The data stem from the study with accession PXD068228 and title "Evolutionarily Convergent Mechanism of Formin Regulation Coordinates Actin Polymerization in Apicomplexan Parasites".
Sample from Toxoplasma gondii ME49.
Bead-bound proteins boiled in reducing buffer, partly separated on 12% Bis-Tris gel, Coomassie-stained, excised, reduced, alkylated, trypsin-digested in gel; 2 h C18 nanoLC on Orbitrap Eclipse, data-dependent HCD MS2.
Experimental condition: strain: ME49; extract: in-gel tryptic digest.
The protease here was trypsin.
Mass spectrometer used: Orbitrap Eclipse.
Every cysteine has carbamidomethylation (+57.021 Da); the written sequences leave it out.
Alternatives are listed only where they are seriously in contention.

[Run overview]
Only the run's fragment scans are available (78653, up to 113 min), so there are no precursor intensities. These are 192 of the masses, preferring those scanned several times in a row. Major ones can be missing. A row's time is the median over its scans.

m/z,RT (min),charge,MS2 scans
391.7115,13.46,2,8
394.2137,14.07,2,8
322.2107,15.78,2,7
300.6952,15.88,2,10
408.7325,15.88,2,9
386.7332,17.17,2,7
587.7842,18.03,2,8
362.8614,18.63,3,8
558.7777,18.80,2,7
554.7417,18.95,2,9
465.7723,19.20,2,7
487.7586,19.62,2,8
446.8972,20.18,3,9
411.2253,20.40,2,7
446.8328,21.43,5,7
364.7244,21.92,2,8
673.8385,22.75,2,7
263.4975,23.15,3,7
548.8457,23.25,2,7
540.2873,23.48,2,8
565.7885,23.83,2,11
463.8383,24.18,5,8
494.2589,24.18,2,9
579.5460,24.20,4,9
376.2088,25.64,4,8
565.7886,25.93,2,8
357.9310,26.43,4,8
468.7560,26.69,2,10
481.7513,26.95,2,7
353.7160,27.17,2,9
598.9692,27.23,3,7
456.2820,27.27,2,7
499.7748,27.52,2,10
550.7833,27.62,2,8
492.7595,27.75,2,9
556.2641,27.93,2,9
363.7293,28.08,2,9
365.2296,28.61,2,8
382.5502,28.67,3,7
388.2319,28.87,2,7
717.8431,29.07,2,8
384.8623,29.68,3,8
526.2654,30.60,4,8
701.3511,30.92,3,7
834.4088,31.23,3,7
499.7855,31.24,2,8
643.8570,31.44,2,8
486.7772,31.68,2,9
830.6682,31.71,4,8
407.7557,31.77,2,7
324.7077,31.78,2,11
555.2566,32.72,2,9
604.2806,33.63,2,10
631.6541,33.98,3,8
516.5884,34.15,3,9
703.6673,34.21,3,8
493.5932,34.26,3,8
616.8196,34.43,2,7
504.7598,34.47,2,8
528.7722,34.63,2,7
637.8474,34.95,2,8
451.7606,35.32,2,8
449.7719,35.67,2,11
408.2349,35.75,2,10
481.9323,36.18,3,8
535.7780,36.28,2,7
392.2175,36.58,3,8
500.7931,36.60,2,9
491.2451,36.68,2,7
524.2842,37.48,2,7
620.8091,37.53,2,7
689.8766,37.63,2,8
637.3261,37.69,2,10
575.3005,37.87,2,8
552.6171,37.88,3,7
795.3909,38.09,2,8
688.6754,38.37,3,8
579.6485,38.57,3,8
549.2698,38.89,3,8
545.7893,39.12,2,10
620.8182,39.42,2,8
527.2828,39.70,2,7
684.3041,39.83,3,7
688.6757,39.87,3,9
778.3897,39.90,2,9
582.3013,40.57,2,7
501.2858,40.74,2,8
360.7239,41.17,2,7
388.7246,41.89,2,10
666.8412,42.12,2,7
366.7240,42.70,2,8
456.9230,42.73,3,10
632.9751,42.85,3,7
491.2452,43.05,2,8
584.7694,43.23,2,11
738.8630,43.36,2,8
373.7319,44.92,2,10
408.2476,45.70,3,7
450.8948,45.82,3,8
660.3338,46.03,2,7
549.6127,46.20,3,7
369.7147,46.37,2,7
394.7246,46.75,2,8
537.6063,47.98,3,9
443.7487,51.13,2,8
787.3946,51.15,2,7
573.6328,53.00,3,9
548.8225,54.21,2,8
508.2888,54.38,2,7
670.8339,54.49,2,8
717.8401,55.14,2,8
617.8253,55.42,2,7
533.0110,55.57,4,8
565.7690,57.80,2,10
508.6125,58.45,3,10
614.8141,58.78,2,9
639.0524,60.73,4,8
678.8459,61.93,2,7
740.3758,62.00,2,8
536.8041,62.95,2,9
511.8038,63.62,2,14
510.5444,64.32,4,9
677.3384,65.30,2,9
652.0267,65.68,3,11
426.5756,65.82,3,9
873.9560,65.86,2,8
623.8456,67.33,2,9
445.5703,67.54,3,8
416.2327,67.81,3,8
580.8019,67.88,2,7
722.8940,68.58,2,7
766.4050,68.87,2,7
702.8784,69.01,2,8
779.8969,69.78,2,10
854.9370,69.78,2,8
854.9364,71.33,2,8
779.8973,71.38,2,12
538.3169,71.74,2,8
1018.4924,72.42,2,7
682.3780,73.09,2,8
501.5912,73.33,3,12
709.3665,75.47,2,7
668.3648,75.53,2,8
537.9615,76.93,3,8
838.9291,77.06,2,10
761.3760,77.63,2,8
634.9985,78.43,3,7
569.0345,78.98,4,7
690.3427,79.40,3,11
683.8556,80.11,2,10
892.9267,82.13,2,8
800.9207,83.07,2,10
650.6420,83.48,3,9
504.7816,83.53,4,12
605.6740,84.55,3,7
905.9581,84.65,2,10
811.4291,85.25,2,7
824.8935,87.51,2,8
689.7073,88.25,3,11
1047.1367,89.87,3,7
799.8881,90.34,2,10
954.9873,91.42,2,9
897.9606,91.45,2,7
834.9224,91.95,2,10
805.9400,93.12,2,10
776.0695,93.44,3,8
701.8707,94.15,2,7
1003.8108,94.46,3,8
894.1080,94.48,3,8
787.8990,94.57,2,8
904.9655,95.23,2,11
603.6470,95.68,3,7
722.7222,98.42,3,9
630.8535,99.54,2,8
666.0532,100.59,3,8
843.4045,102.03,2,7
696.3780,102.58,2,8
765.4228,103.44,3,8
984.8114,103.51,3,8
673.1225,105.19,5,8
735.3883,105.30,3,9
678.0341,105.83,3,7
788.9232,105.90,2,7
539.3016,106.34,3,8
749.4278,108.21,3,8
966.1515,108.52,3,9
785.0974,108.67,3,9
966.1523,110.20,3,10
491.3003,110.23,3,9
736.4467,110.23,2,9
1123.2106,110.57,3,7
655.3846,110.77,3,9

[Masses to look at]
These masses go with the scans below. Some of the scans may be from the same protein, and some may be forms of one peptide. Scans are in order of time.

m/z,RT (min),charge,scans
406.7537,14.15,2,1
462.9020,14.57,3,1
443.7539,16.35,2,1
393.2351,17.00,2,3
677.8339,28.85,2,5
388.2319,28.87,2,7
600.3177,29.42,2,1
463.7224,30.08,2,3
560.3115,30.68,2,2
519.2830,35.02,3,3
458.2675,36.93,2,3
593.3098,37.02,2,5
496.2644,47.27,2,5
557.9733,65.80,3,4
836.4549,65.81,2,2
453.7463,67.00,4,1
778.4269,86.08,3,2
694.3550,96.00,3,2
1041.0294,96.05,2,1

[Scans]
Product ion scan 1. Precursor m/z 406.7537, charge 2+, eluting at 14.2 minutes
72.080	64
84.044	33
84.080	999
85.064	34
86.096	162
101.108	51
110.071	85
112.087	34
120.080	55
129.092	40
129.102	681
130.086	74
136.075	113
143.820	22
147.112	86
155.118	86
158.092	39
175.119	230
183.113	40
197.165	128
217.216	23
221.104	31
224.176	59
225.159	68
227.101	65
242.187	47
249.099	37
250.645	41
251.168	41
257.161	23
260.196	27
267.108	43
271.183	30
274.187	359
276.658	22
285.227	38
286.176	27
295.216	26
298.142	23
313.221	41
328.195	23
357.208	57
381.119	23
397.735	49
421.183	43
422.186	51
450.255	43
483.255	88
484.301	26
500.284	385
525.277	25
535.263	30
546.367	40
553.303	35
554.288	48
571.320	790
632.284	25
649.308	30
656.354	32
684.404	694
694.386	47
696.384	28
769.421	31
Fragment ions: {"175.119": "y1", "274.187": "y2", "500.284": "y4", "250.645": "y4(2+)", "571.320": "y5", "684.404": "y6", "242.187": "b2", "313.221": "b3", "158.092": "y1-NH3", "257.161": "y2-NH3", "483.255": "y4-NH3", "554.288": "y5-NH3", "224.176": "b2-H2O", "225.159": "b2-NH3", "295.216": "b3-H2O", "101.108": "a1", "285.227": "a3", "227.101": "int(PE)", "298.142": "int(APE)", "72.080": "immonium V", "84.044": "immonium E-H2O", "84.080": "immonium K-NH3", "86.096": "immonium L/I", "112.087": "immonium R-NH3"}
Peptide candidates:
1) KLAPEVR (99%)
Source protein: Pre-mRNA processing factor PRP3 (TGME49_219790, S8EQT4)

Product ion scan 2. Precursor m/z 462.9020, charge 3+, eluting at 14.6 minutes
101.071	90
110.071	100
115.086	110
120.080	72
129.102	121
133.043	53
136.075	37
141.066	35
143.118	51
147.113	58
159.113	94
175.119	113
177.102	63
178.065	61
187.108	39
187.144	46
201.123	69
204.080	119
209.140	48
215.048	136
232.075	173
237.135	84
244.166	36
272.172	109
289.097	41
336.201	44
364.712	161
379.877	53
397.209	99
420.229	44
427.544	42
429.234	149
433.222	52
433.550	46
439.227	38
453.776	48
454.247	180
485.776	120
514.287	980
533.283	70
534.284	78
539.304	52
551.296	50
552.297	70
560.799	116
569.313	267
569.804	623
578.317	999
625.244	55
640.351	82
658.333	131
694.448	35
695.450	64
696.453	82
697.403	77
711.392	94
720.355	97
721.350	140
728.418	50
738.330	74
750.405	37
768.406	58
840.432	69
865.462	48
Fragment ions: {"175.119": "y1", "272.172": "y2", "728.418": "y6", "364.712": "y6(2+)", "429.234": "y7(2+)", "485.776": "y8(2+)", "514.287": "y9(2+)", "578.317": "y10(2+)", "658.333": "y11(2+)", "232.075": "b2", "539.304": "y4-NH3", "640.351": "y5-NH3", "711.392": "y6-NH3", "840.432": "y7-NH3", "420.229": "y7-H2O(2+)", "569.313": "y10-H2O(2+)", "569.804": "y10-NH3(2+)", "204.080": "a2", "289.097": "int(CQ)", "101.071": "immonium Q", "133.043": "immonium C(cam)"}
Peptide candidates:
1) ACQGLEATQRPR (99%)
Source protein: Pre-mRNA processing factor PRP3 (TGME49_219790, S8EQT4)

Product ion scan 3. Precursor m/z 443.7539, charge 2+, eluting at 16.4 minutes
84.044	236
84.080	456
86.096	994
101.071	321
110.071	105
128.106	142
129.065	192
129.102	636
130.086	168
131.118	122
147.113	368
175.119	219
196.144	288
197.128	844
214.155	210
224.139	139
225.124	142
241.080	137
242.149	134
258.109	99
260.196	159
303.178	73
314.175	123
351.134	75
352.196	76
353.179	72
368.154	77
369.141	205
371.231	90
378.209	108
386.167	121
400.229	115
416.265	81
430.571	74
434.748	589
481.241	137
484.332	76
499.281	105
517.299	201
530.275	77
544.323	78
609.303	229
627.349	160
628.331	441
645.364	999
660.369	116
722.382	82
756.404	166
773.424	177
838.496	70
Fragment ions: {"147.113": "y1", "260.196": "y2", "517.299": "y4", "242.149": "b2", "129.102": "y1-H2O", "130.086": "y1-NH3", "371.231": "y3-NH3", "627.349": "y5-H2O", "628.331": "y5-NH3", "314.175": "y5-H2O(2+)", "224.139": "b2-H2O", "225.124": "b2-NH3", "352.196": "b3-H2O", "353.179": "b3-NH3", "481.241": "b4-H2O", "609.303": "b5-H2O", "722.382": "b6-H2O", "101.071": "a1", "214.155": "a2", "434.748": "prec-H2O(2+)", "258.109": "int(QE)", "368.154": "int(QEQ-H2O)", "386.167": "int(QEQ)", "84.044": "immonium E-H2O", "84.080": "immonium K-NH3", "86.096": "immonium L/I"}
Peptide candidates:
1) QIQEQLK (99%)
Source protein: Pre-mRNA processing factor PRP3 (TGME49_219790, S8EQT4)

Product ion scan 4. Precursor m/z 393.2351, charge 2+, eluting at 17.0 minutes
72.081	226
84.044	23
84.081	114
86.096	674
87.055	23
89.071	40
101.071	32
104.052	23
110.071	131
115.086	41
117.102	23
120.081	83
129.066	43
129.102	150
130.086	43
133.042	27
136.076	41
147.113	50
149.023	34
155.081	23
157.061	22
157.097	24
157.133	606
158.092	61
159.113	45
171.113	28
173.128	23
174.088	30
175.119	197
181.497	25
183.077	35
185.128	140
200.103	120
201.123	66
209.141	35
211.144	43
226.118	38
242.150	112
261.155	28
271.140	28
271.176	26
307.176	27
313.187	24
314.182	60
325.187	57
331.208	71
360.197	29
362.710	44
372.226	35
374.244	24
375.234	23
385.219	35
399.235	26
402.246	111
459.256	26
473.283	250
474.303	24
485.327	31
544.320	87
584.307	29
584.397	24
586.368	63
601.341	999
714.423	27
Fragment ions: {"175.119": "y1", "331.208": "y3", "402.246": "y4", "473.283": "y5", "544.320": "y6", "601.341": "y7", "714.423": "y8", "185.128": "b2", "242.150": "b3", "313.187": "b4", "158.092": "y1-NH3", "314.182": "y3-NH3", "385.219": "y4-NH3", "157.133": "a2", "101.071": "int(GA-CO)", "129.066": "int(GA)", "129.102": "int(GV-CO)", "157.097": "int(GV)", "171.113": "int(LG)", "200.103": "int(GAA)", "271.140": "int(GAAA)", "72.081": "immonium V", "86.096": "immonium L/I"}
Peptide candidates:
1) ALGAAAGVR (99%)
Source protein: Pre-mRNA processing factor PRP3 (TGME49_219790, S8EQT4)

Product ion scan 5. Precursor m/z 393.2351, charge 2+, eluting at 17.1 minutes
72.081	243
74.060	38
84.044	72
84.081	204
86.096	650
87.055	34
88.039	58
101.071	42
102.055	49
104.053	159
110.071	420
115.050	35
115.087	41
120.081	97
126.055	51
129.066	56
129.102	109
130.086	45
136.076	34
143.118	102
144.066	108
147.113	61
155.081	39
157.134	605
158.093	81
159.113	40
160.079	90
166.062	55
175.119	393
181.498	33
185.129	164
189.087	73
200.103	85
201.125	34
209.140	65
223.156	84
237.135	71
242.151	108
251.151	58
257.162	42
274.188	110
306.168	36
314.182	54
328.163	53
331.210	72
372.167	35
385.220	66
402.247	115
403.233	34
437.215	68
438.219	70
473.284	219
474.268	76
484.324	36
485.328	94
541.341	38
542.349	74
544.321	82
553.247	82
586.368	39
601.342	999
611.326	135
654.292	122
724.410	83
Same precursor as scan 4 and at about the same time. Shared peaks include that scan's b2, b3, y1, y3, y4, y5, y6 and y7.
Fragment ions: {"175.119": "y1", "274.188": "y2", "331.210": "y3", "402.247": "y4", "473.284": "y5", "544.321": "y6", "601.342": "y7", "185.129": "b2", "242.151": "b3", "158.093": "y1-NH3", "257.162": "y2-NH3", "314.182": "y3-NH3", "385.220": "y4-NH3", "157.134": "a2", "101.071": "int(GA-CO)", "129.066": "int(GA)", "200.103": "int(GAA)", "72.081": "immonium V", "86.096": "immonium L/I"}
Peptide candidates:
1) ALGAAAGVR (99%)
Source protein: Pre-mRNA processing factor PRP3 (TGME49_219790, S8EQT4)
Further peaks fit a co-eluting peptide: DTVHLHAEVR, charge 3, m/z 392.88; its peaks: y3 403.233, y4 474.268, y5 611.326, y6 724.410

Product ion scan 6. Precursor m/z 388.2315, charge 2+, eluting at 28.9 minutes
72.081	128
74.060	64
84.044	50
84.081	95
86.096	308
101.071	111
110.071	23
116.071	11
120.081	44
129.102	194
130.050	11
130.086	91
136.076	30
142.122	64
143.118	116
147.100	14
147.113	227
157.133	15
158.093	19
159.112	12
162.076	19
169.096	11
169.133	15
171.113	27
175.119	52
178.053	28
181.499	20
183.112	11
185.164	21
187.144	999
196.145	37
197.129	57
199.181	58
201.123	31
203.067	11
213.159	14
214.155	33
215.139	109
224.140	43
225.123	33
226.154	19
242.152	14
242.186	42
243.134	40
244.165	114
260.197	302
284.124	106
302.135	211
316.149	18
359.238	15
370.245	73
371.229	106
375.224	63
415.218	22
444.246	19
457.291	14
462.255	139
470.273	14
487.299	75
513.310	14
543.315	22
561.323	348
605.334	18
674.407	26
Fragment ions: {"147.113": "y1", "260.197": "y2", "375.224": "y3", "462.255": "y4", "561.323": "y5", "674.407": "y6", "215.139": "b2", "129.102": "y1-H2O", "130.086": "y1-NH3", "242.186": "y2-H2O", "444.246": "y4-H2O", "543.315": "y5-H2O", "197.129": "b2-H2O", "74.060": "a1", "187.144": "a2", "185.164": "int(IV-CO)", "203.067": "int(SD)", "213.159": "int(IV)", "284.124": "int(VSD-H2O)", "302.135": "int(VSD)", "316.149": "int(SDL)", "415.218": "int(IVSD)", "72.081": "immonium V", "84.081": "immonium K-NH3", "86.096": "immonium L/I"}
Peptide candidates:
1) TIVSDLK (99%)
Source protein: Pre-mRNA processing factor PRP3 (TGME49_219790, S8EQT4)

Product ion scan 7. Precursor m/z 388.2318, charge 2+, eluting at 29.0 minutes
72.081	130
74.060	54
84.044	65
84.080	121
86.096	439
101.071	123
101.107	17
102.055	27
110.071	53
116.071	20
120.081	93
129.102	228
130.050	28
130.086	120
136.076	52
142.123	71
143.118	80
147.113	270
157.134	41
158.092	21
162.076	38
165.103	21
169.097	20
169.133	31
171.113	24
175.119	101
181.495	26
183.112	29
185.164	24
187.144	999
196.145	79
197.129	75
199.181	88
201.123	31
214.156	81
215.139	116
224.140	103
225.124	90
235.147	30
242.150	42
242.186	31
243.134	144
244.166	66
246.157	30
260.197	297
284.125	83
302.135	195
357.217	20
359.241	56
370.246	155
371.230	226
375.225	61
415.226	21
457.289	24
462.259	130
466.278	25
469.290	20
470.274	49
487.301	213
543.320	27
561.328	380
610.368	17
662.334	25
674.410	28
Same precursor as scan 6 and at about the same time. Shared peaks include that scan's b2, y1, y2, y3, y4, y5 and y6.
Fragment ions: {"147.113": "y1", "260.197": "y2", "375.225": "y3", "462.259": "y4", "561.328": "y5", "674.410": "y6", "215.139": "b2", "129.102": "y1-H2O", "130.086": "y1-NH3", "242.186": "y2-H2O", "357.217": "y3-H2O", "543.320": "y5-H2O", "197.129": "b2-H2O", "74.060": "a1", "187.144": "a2", "284.125": "int(VSD-H2O)", "302.135": "int(VSD)", "72.081": "immonium V", "84.080": "immonium K-NH3", "86.096": "immonium L/I", "101.107": "immonium K"}
Peptide candidates:
1) TIVSDLK (99%)
Source protein: Pre-mRNA processing factor PRP3 (TGME49_219790, S8EQT4)

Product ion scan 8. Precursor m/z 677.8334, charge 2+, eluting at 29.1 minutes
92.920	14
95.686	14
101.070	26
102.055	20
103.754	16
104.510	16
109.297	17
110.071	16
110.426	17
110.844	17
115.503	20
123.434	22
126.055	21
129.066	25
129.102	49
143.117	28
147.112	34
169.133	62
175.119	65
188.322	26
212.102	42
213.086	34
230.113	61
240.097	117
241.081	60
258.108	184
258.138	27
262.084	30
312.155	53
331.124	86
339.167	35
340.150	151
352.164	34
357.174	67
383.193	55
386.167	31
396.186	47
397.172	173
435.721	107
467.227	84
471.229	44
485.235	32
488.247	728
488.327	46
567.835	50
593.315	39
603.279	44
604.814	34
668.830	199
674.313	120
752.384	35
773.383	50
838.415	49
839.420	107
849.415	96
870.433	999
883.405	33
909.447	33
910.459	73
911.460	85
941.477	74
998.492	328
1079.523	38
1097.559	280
Fragment ions: {"175.119": "y1", "488.247": "y4", "603.279": "y5", "674.313": "y6", "773.383": "y7", "870.433": "y8", "435.721": "y8(2+)", "941.477": "y9", "998.492": "y10", "1097.559": "y11", "258.108": "b2", "357.174": "b3", "485.235": "b5", "752.384": "b8", "240.097": "b2-H2O", "241.081": "b2-NH3", "339.167": "b3-H2O", "340.150": "b3-NH3", "396.186": "b4-H2O", "397.172": "b4-NH3", "467.227": "b5-H2O", "849.415": "b9-H2O", "101.070": "a1", "230.113": "a2", "668.830": "prec-H2O(2+)", "129.066": "int(GA)", "213.086": "int(DP)", "383.193": "int(PVAD)", "102.055": "immonium E"}
Peptide candidates:
1) QEVGAPVADPSER (99%)
Source protein: Pre-mRNA processing factor PRP3 (TGME49_219790, S8EQT4)

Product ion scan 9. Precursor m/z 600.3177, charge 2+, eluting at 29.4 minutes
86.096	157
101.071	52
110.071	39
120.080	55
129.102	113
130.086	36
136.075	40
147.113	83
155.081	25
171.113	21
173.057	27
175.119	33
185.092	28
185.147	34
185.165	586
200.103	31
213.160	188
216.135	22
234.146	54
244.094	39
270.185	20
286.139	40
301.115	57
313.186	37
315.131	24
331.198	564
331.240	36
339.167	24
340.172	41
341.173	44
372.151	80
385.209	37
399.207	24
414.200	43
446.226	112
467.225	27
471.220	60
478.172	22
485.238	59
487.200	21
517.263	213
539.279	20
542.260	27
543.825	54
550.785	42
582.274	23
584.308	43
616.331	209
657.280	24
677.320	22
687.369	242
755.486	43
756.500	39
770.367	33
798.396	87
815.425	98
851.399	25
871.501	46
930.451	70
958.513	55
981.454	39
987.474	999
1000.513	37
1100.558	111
Fragment ions: {"147.113": "y1", "234.146": "y2", "331.198": "y3", "446.226": "y4", "517.263": "y5", "616.331": "y6", "687.369": "y7", "815.425": "y8", "930.451": "y9", "987.474": "y10", "1100.558": "y11", "550.785": "y11(2+)", "213.160": "b2", "270.185": "b3", "385.209": "b4", "584.308": "b6", "129.102": "y1-H2O", "130.086": "y1-NH3", "216.135": "y2-H2O", "313.186": "y3-H2O", "798.396": "y8-NH3", "399.207": "y8-H2O(2+)", "485.238": "y10-H2O(2+)", "185.165": "a2", "171.113": "int(LG)", "173.057": "int(GD)", "185.092": "int(PS)", "200.103": "int(QA)", "244.094": "int(DQ)", "286.139": "int(LGD)", "301.115": "int(GDQ)", "315.131": "int(DQA)", "372.151": "int(GDQA)", "414.200": "int(LGDQ)", "86.096": "immonium L/I", "101.071": "immonium Q"}
Peptide candidates:
1) VLGDQAVADPSK (99%)
Source protein: Pre-mRNA processing factor PRP3 (TGME49_219790, S8EQT4)

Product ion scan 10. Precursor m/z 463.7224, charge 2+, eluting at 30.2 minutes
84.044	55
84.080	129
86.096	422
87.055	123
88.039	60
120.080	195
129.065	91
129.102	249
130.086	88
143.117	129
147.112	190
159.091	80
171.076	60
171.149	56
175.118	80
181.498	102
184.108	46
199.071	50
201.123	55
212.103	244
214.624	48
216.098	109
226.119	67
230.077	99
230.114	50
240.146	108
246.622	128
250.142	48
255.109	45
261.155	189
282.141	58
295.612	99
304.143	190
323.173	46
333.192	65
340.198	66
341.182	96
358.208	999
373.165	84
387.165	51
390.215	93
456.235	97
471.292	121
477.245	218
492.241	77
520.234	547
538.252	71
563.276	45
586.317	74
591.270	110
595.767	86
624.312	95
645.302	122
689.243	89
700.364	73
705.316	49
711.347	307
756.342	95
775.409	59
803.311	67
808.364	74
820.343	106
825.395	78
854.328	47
Fragment ions: {"147.112": "y1", "333.192": "y2", "390.215": "y3", "477.245": "y4", "624.312": "y5", "711.347": "y6", "825.395": "y7", "216.098": "b2", "129.102": "y1-H2O", "130.086": "y1-NH3", "808.364": "y7-NH3", "199.071": "b2-NH3", "84.080": "immonium K-NH3", "87.055": "immonium N", "120.080": "immonium F", "159.091": "immonium W"}
Peptide candidates:
1) TNSFSGWK (99%)
Source protein: Pre-mRNA processing factor PRP3 (TGME49_219790, S8EQT4)

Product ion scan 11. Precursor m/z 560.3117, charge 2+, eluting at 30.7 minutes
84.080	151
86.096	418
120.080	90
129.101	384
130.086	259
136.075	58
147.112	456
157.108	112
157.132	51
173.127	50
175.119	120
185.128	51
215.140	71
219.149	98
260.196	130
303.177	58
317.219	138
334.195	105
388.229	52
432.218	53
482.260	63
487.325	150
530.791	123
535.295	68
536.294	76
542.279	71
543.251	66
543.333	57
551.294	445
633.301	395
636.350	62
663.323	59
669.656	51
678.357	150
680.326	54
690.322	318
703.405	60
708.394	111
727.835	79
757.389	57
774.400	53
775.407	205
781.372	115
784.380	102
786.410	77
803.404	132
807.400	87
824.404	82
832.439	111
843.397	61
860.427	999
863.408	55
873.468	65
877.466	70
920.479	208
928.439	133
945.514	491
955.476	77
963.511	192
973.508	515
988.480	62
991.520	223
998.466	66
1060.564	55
Fragment ions: {"175.119": "y1", "303.177": "y3", "432.218": "y4", "678.357": "y6", "807.400": "y7", "920.479": "y8", "991.520": "y9", "945.514": "b9", "157.108": "y1-H2O", "973.508": "y9-H2O", "84.080": "immonium K-NH3", "86.096": "immonium L/I", "120.080": "immonium F"}
Peptide candidates:
1) KALEFVEAGR (99%)
Source protein: Pre-mRNA processing factor PRP3 (TGME49_219790, S8EQT4)

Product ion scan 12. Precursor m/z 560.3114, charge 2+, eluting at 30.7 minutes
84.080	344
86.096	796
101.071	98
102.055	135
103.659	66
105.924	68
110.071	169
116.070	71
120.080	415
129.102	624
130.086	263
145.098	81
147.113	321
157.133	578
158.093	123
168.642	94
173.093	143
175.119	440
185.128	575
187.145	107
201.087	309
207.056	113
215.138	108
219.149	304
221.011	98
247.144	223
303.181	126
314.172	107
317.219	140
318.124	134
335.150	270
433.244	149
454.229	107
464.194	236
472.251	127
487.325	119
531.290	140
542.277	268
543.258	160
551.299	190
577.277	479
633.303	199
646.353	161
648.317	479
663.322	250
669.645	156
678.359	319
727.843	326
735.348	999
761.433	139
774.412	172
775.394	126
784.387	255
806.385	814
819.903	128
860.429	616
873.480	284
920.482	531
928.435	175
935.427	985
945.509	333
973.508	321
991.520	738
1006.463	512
The same precursor as scan 11 and at about the same time. Shared peaks include scan 11's b9, y1, y3, y6, y8 and y9.
Fragment ions: {"175.119": "y1", "303.181": "y3", "531.290": "y5", "678.359": "y6", "920.482": "y8", "991.520": "y9", "945.509": "b9", "158.093": "y1-NH3", "973.508": "y9-H2O", "551.299": "prec-H2O(2+)", "314.172": "int(ALE)", "84.080": "immonium K-NH3", "86.096": "immonium L/I", "102.055": "immonium E", "120.080": "immonium F"}
Peptide candidates:
1) KALEFVEAGR (99%)
Source protein: Pre-mRNA processing factor PRP3 (TGME49_219790, S8EQT4)

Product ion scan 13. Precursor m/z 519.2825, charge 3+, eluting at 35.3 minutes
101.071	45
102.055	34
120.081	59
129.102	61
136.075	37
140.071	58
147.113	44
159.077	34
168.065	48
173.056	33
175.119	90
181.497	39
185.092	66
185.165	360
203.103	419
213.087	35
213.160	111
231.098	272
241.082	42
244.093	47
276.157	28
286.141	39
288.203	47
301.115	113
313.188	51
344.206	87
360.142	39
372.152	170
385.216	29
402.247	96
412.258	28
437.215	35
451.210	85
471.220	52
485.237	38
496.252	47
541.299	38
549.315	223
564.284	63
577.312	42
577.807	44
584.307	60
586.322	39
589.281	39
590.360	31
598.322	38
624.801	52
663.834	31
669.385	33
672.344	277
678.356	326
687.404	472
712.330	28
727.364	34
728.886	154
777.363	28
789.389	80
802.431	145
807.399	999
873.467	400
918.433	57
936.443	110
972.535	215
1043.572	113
Relative to scan 9, this peptide measures about 356.20 Da heavier. The peaks in common include scan 9's b2, b6 and y1. Moved by the same mass: scan 9's y3 to 687.404 (y6 here), y4 to 802.431 (y7 here), y5 to 873.467 (y8 here), y6 to 972.535 (y9 here), y7 to 1043.572 (y10 here).
Fragment ions: {"147.113": "y1", "276.157": "y2", "687.404": "y6", "344.206": "y6(2+)", "802.431": "y7", "873.467": "y8", "972.535": "y9", "1043.572": "y10", "586.322": "y11(2+)", "672.344": "y13(2+)", "728.886": "y14(2+)", "213.160": "b2", "584.307": "b6", "129.102": "y1-H2O", "577.312": "y11-H2O(2+)", "577.807": "y11-NH3(2+)", "663.834": "y13-NH3(2+)", "185.165": "a2", "286.141": "int(LGD)", "301.115": "int(GDQ)", "313.188": "int(PSK)", "372.152": "int(GDQA)", "412.258": "int(PSKV)", "541.299": "int(PSKVE)", "101.071": "immonium Q", "102.055": "immonium E"}
Peptide candidates:
1) VLGDQAVADPSKVEK (99%)
Source protein: Pre-mRNA processing factor PRP3 (TGME49_219790, S8EQT4)
Further peaks fit a co-eluting peptide: TEEEFNIR, charge 2, m/z 519.25; its peaks: y1 175.119, b2 231.098, y2 288.203, b3 360.142, y3 402.247, y4 549.315, y5 678.356, y6 807.399, y7 936.443

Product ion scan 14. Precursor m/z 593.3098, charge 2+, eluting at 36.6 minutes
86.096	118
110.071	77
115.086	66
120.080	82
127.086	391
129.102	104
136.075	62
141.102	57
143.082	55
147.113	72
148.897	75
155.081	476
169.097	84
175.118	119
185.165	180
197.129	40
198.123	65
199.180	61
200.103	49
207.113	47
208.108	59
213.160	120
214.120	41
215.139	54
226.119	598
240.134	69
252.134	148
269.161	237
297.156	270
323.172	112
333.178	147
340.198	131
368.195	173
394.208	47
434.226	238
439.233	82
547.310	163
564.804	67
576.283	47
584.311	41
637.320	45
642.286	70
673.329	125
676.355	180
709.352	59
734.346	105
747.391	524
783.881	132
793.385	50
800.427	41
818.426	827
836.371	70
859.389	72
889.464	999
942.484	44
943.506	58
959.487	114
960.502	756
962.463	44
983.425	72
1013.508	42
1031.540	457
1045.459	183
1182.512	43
Fragment ions: {"147.113": "y1", "333.178": "y3", "434.226": "y4", "547.310": "y5", "676.355": "y6", "747.391": "y7", "818.426": "y8", "889.464": "y9", "960.502": "y10", "1031.540": "y11", "564.804": "y12(2+)", "155.081": "b2", "226.119": "b3", "297.156": "b4", "368.195": "b5", "439.233": "b6", "129.102": "y1-H2O", "942.484": "y10-H2O", "208.108": "b3-H2O", "127.086": "a2", "198.123": "a3", "269.161": "a4", "340.198": "a5", "584.311": "prec-H2O(2+)", "115.086": "int(AA-CO)", "141.102": "int(PA-CO)", "143.082": "int(AA)", "169.097": "int(PA)", "197.129": "int(LT-H2O)", "214.120": "int(AAA)", "215.139": "int(LT)", "240.134": "int(PAA)", "86.096": "immonium L/I"}
Peptide candidates:
1) GPAAAAAELTGEK (99%)
Source protein: Pre-mRNA processing factor PRP3 (TGME49_219790, S8EQT4)
Further peaks fit a co-eluting peptide: VLVLATHGEGEPTDNAR, charge 3, m/z 593.64; its peaks: y1 175.118, b2 213.160, y6 673.329, y8 859.389, y10 1045.459, y11 1182.512

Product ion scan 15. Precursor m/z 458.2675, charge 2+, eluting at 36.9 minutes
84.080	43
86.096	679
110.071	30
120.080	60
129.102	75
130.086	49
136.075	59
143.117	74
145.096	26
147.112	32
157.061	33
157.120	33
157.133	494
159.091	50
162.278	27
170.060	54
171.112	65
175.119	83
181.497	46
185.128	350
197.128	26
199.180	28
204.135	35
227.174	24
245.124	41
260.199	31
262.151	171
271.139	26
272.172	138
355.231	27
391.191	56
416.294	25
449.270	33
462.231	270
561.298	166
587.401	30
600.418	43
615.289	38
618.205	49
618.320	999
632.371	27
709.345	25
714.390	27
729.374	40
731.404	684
Fragment ions: {"175.119": "y1", "262.151": "y2", "391.191": "y3", "462.231": "y4", "561.298": "y5", "618.320": "y6", "731.404": "y7", "185.128": "b2", "355.231": "b4", "245.124": "y2-NH3", "157.133": "a2", "143.117": "int(LG-CO)", "171.112": "int(LG)", "199.180": "int(LL-CO)", "227.174": "int(LL)", "86.096": "immonium L/I"}
Peptide candidates:
1) ALLGVAESR (99%)
Source protein: Pre-mRNA processing factor PRP3 (TGME49_219790, S8EQT4)

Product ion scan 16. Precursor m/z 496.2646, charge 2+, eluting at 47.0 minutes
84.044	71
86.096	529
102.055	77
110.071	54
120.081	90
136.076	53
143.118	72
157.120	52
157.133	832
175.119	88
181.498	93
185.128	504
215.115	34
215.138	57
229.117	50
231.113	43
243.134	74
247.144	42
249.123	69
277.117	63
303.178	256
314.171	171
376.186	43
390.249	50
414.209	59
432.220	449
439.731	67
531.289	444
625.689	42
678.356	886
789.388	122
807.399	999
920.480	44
Against scan 12, this peptide measures about 128.09 Da lighter. Recurring here: scan 12's y1, y3, y5, y6 and y8.
Fragment ions: {"175.119": "y1", "303.178": "y3", "432.220": "y4", "531.289": "y5", "678.356": "y6", "807.399": "y7", "920.480": "y8", "185.128": "b2", "314.171": "b3", "215.115": "y2-NH3", "414.209": "y4-H2O", "789.388": "y7-H2O", "157.133": "a2", "215.138": "int(LE-CO)", "229.117": "int(VE)", "243.134": "int(LE)", "247.144": "int(FV)", "249.123": "int(EF-CO)", "277.117": "int(EF)", "376.186": "int(EFV)", "84.044": "immonium E-H2O", "86.096": "immonium L/I", "102.055": "immonium E", "120.081": "immonium F"}
Peptide candidates:
1) ALEFVEAGR (99%)
Source protein: Pre-mRNA processing factor PRP3 (TGME49_219790, S8EQT4)

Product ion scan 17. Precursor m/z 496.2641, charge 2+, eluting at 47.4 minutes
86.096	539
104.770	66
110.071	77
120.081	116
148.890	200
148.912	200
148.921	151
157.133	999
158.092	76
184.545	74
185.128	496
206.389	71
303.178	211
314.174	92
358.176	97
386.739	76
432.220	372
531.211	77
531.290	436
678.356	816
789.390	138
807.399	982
Same precursor as scan 16 and at about the same time. The peaks in common include that scan's b2, b3, y3, y4, y5, y6 and y7.
Fragment ions: {"303.178": "y3", "432.220": "y4", "531.290": "y5", "678.356": "y6", "807.399": "y7", "185.128": "b2", "314.174": "b3", "158.092": "y1-NH3", "789.390": "y7-H2O", "157.133": "a2", "86.096": "immonium L/I", "120.081": "immonium F"}
Peptide candidates:
1) ALEFVEAGR (99%)
Source protein: Pre-mRNA processing factor PRP3 (TGME49_219790, S8EQT4)

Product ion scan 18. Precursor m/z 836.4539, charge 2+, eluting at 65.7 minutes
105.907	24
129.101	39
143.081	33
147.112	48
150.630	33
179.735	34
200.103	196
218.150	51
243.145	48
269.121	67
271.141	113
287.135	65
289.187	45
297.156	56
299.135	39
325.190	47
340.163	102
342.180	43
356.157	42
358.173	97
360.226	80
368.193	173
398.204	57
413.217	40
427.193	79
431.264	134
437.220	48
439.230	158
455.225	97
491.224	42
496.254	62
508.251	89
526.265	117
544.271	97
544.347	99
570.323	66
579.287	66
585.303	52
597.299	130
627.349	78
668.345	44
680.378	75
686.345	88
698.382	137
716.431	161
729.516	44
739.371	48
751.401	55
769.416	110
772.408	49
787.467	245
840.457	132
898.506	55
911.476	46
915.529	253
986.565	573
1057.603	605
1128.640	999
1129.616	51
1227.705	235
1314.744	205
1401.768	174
Fragment ions: {"147.112": "y1", "218.150": "y2", "289.187": "y3", "360.226": "y4", "431.264": "y5", "544.347": "y6", "716.431": "y8", "787.467": "y9", "915.529": "y10", "986.565": "y11", "1057.603": "y12", "1128.640": "y13", "1227.705": "y14", "1314.744": "y15", "1401.768": "y16", "200.103": "b3", "271.141": "b4", "358.173": "b5", "544.271": "b7", "686.345": "b9", "129.101": "y1-H2O", "898.506": "y10-NH3", "340.163": "b5-H2O", "427.193": "b6-H2O", "526.265": "b7-H2O", "597.299": "b8-H2O", "739.371": "b10-H2O", "243.145": "a4", "143.081": "int(AA)", "287.135": "int(GAAS)", "342.180": "int(AAAQ)"}
Peptide candidates:
1) AGAASSVAAAQATALAAAAK (99%)
Source protein: Pre-mRNA processing factor PRP3 (TGME49_219790, S8EQT4)

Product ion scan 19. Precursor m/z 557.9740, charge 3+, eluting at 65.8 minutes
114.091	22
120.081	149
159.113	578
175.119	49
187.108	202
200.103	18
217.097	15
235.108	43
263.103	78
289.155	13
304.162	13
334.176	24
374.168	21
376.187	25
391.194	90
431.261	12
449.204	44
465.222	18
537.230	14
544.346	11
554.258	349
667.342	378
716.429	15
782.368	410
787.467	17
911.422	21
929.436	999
The same neutral mass as scan 18, in a different charge state and at about the same time. Recurring here: scan 18's b3, y5, y6, y8 and y9.
Fragment ions: {"431.261": "y5", "544.346": "y6", "716.429": "y8", "787.467": "y9", "200.103": "b3"}
Peptide candidates:
1) AGAASSVAAAQATALAAAAK (90%)
Source protein: Pre-mRNA processing factor PRP3 (TGME49_219790, S8EQT4)
Further peaks fit a co-eluting peptide: SVFDIYSER, charge 2, m/z 558.27; its peaks: y1 175.119, b2 187.108, y2 304.162, b3 334.176, y3 391.194, b4 449.204, y4 554.258, y5 667.342, y6 782.368, y7 929.436

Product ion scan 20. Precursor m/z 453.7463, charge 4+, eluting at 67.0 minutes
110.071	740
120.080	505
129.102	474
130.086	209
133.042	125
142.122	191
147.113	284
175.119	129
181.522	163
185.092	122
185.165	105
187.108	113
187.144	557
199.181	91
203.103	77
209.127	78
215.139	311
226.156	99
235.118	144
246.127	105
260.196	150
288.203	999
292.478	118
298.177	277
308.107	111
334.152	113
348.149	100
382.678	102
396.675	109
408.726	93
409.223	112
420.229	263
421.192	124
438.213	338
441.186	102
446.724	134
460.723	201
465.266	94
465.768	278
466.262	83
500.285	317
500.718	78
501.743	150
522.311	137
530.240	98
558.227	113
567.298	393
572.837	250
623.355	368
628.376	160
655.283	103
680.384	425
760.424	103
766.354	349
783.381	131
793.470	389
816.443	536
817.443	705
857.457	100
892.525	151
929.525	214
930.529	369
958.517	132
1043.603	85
Fragment ions: {"147.113": "y1", "260.196": "y2", "420.229": "y3", "567.298": "y4", "680.384": "y5", "793.470": "y6", "226.156": "b2", "783.381": "b7", "460.723": "b8(2+)", "129.102": "y1-H2O", "130.086": "y1-NH3", "209.127": "b2-NH3", "766.354": "b7-NH3", "501.743": "b9-NH3(2+)", "421.192": "int(LFC)", "655.283": "int(PHSGEF)", "110.071": "immonium H", "120.080": "immonium F", "133.042": "immonium C(cam)"}
Peptide candidates:
1) KPHSGEFHVLLFCLK (99%)
Source protein: Pre-mRNA processing factor PRP3 (TGME49_219790, S8EQT4)
Further peaks fit a co-eluting peptide: ITTLLGMKPDLR, charge 3, m/z 453.27; its peaks: y1 175.119, b2 215.139, y2 288.203, y4 500.285, y5 628.376, y7 816.443, y8 929.525

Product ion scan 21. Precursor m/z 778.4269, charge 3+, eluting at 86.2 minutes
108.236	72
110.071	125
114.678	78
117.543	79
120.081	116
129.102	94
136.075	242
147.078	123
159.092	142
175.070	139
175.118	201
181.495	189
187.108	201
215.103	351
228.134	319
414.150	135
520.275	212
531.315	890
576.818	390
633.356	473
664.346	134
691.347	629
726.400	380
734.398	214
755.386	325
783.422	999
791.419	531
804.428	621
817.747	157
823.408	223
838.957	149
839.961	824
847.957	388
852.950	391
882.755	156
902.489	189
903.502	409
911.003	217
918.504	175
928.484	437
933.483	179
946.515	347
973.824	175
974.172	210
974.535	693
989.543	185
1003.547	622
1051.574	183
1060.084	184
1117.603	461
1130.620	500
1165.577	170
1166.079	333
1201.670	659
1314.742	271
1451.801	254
Fragment ions: {"531.315": "y5", "691.347": "y6", "804.428": "y7", "903.502": "y8", "974.535": "y9", "1130.620": "y11", "1201.670": "y12", "1314.742": "y13", "1451.801": "y14", "726.400": "y14(2+)", "911.003": "y17(2+)", "946.515": "y18(2+)", "1003.547": "y19(2+)", "1060.084": "y20(2+)", "1117.603": "y21(2+)", "215.103": "b2", "129.102": "y1-H2O", "902.489": "y17-NH3(2+)", "1051.574": "y20-NH3(2+)", "187.108": "a2", "147.078": "int(SS-CO)", "175.070": "int(SS)", "228.134": "int(IN)", "110.071": "immonium H"}
Peptide candidates:
1) VDINAQQLHLAGVAVICPSSLK (99%)
Source protein: Pre-mRNA processing factor PRP3 (TGME49_219790, S8EQT4)

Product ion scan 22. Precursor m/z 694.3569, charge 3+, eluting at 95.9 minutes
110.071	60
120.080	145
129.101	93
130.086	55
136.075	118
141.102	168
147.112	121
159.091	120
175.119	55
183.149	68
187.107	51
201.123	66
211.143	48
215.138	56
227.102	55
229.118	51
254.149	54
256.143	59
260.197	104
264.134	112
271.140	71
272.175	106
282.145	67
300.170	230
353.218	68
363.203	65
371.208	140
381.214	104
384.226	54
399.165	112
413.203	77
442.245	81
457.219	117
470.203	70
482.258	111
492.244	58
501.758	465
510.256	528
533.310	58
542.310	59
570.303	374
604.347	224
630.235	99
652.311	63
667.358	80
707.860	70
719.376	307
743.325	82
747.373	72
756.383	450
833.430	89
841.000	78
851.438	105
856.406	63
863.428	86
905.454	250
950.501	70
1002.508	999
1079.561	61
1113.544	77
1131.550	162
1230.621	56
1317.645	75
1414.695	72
Fragment ions: {"147.112": "y1", "260.197": "y2", "533.310": "y4", "604.347": "y5", "719.376": "y6", "905.454": "y7", "1002.508": "y8", "501.758": "y8(2+)", "1131.550": "y9", "1230.621": "y10", "1317.645": "y11", "1414.695": "y12", "707.860": "y12(2+)", "756.383": "y13(2+)", "300.170": "b2", "371.208": "b3", "442.245": "b4", "570.303": "b5", "667.358": "b6", "851.438": "b8", "950.501": "b9", "1079.561": "b10", "129.101": "y1-H2O", "130.086": "y1-NH3", "1113.544": "y9-H2O", "747.373": "b7-NH3", "833.430": "b8-H2O", "272.175": "a2", "542.310": "a5", "187.107": "int(SV)", "201.123": "int(VE-CO)", "227.102": "int(EP)", "229.118": "int(VE)", "264.134": "int(PPS-H2O)", "271.140": "int(AAQ)", "282.145": "int(PPS)", "381.214": "int(PPSV)", "399.165": "int(PWD)", "413.203": "int(PSVE)", "457.219": "int(WAAQ)", "470.203": "int(PWDA)", "510.256": "int(PPSVE)", "630.235": "int(PWDAC)", "159.091": "immonium W"}
Peptide candidates:
1) IWAAQPPSVEPWDACILK (99%)
Source protein: Pre-mRNA processing factor PRP3 (TGME49_219790, S8EQT4)

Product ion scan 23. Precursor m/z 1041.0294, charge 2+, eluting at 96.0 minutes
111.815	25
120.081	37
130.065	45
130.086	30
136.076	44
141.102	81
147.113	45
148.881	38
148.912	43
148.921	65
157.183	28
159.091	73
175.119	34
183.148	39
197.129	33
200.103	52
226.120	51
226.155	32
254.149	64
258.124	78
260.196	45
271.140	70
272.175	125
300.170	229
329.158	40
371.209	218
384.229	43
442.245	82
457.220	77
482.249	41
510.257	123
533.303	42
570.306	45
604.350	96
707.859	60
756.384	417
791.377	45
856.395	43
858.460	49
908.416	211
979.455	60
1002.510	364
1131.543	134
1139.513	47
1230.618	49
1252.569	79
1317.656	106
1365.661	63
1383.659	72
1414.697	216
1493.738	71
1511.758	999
Same neutral mass as scan 22, in a different charge state and at about the same time. The peaks in common include scan 22's y5, y8, y9, y10, y11, y12, y12(2+) and y13(2+).
Fragment ions: {"147.113": "y1", "260.196": "y2", "604.350": "y5", "1002.510": "y8", "1131.543": "y9", "1230.618": "y10", "1317.656": "y11", "1414.697": "y12", "707.859": "y12(2+)", "1511.758": "y13", "756.384": "y13(2+)", "300.170": "b2", "371.209": "b3", "442.245": "b4", "570.306": "b5", "130.086": "y1-NH3", "1493.738": "y13-H2O", "272.175": "a2", "200.103": "int(AQ)", "226.120": "int(QP)", "258.124": "int(WA)", "271.140": "int(AAQ)", "457.220": "int(WAAQ)", "510.257": "int(PPSVE)", "159.091": "immonium W"}
Peptide candidates:
1) IWAAQPPSVEPWDACILK (99%)
Source protein: Pre-mRNA processing factor PRP3 (TGME49_219790, S8EQT4)

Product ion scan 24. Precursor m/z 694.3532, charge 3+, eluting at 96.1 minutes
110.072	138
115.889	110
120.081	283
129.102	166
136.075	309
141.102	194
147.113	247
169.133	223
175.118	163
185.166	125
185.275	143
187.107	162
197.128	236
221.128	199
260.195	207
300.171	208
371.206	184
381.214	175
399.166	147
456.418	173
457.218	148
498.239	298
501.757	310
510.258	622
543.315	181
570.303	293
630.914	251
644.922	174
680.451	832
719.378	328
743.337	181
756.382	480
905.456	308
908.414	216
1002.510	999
Same neutral mass as scan 23, at another charge and at about the same time. Shared peaks include that scan's b2, b3, b5, y1, y2, y8 and y13(2+).
Fragment ions: {"147.113": "y1", "260.195": "y2", "719.378": "y6", "905.456": "y7", "1002.510": "y8", "501.757": "y8(2+)", "756.382": "y13(2+)", "300.171": "b2", "371.206": "b3", "570.303": "b5", "129.102": "y1-H2O", "381.214": "int(PPSV)", "399.166": "int(PWD)", "457.218": "int(WAAQ)", "510.258": "int(PPSVE)"}
Peptide candidates:
1) IWAAQPPSVEPWDACILK (90%)
Source protein: Pre-mRNA processing factor PRP3 (TGME49_219790, S8EQT4)

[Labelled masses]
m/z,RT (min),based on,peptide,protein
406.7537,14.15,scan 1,KLAPEVR,Pre-mRNA processing factor PRP3 (S8EQT4)
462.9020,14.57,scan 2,ACQGLEATQRPR,Pre-mRNA processing factor PRP3 (S8EQT4)
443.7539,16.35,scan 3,QIQEQLK,Pre-mRNA processing factor PRP3 (S8EQT4)
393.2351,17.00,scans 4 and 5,ALGAAAGVR,Pre-mRNA processing factor PRP3 (S8EQT4)
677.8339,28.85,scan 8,QEVGAPVADPSER,Pre-mRNA processing factor PRP3 (S8EQT4)
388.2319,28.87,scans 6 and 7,TIVSDLK,Pre-mRNA processing factor PRP3 (S8EQT4)
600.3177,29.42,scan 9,VLGDQAVADPSK,Pre-mRNA processing factor PRP3 (S8EQT4)
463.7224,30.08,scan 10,TNSFSGWK,Pre-mRNA processing factor PRP3 (S8EQT4)
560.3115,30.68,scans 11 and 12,KALEFVEAGR,Pre-mRNA processing factor PRP3 (S8EQT4)
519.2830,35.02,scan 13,VLGDQAVADPSKVEK,Pre-mRNA processing factor PRP3 (S8EQT4)
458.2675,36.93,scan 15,ALLGVAESR,Pre-mRNA processing factor PRP3 (S8EQT4)
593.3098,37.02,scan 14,GPAAAAAELTGEK,Pre-mRNA processing factor PRP3 (S8EQT4)
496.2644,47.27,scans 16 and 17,ALEFVEAGR,Pre-mRNA processing factor PRP3 (S8EQT4)
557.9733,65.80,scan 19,AGAASSVAAAQATALAAAAK,Pre-mRNA processing factor PRP3 (S8EQT4)
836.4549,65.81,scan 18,AGAASSVAAAQATALAAAAK,Pre-mRNA processing factor PRP3 (S8EQT4)
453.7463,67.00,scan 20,KPHSGEFHVLLFCLK,Pre-mRNA processing factor PRP3 (S8EQT4)
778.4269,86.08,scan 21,VDINAQQLHLAGVAVICPSSLK,Pre-mRNA processing factor PRP3 (S8EQT4)
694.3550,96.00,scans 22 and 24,IWAAQPPSVEPWDACILK,Pre-mRNA processing factor PRP3 (S8EQT4)
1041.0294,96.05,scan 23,IWAAQPPSVEPWDACILK,Pre-mRNA processing factor PRP3 (S8EQT4)

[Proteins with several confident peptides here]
- Scans 1, 2, 3, 4, 5, 6, 7, 8, 9, 10, 11, 12, 13, 14, 15, 16, 17, 18, 19, 20, 21, 22, 23 and 24: 17 peptides of Pre-mRNA processing factor PRP3 (TGME49_219790, S8EQT4). These scans cover residues 88-139, 162-183, 246-252, 269-277, 306-315, 388-405, 491-505, 526-532, 543-557, 568-589 and 651-658 of its 694 residues.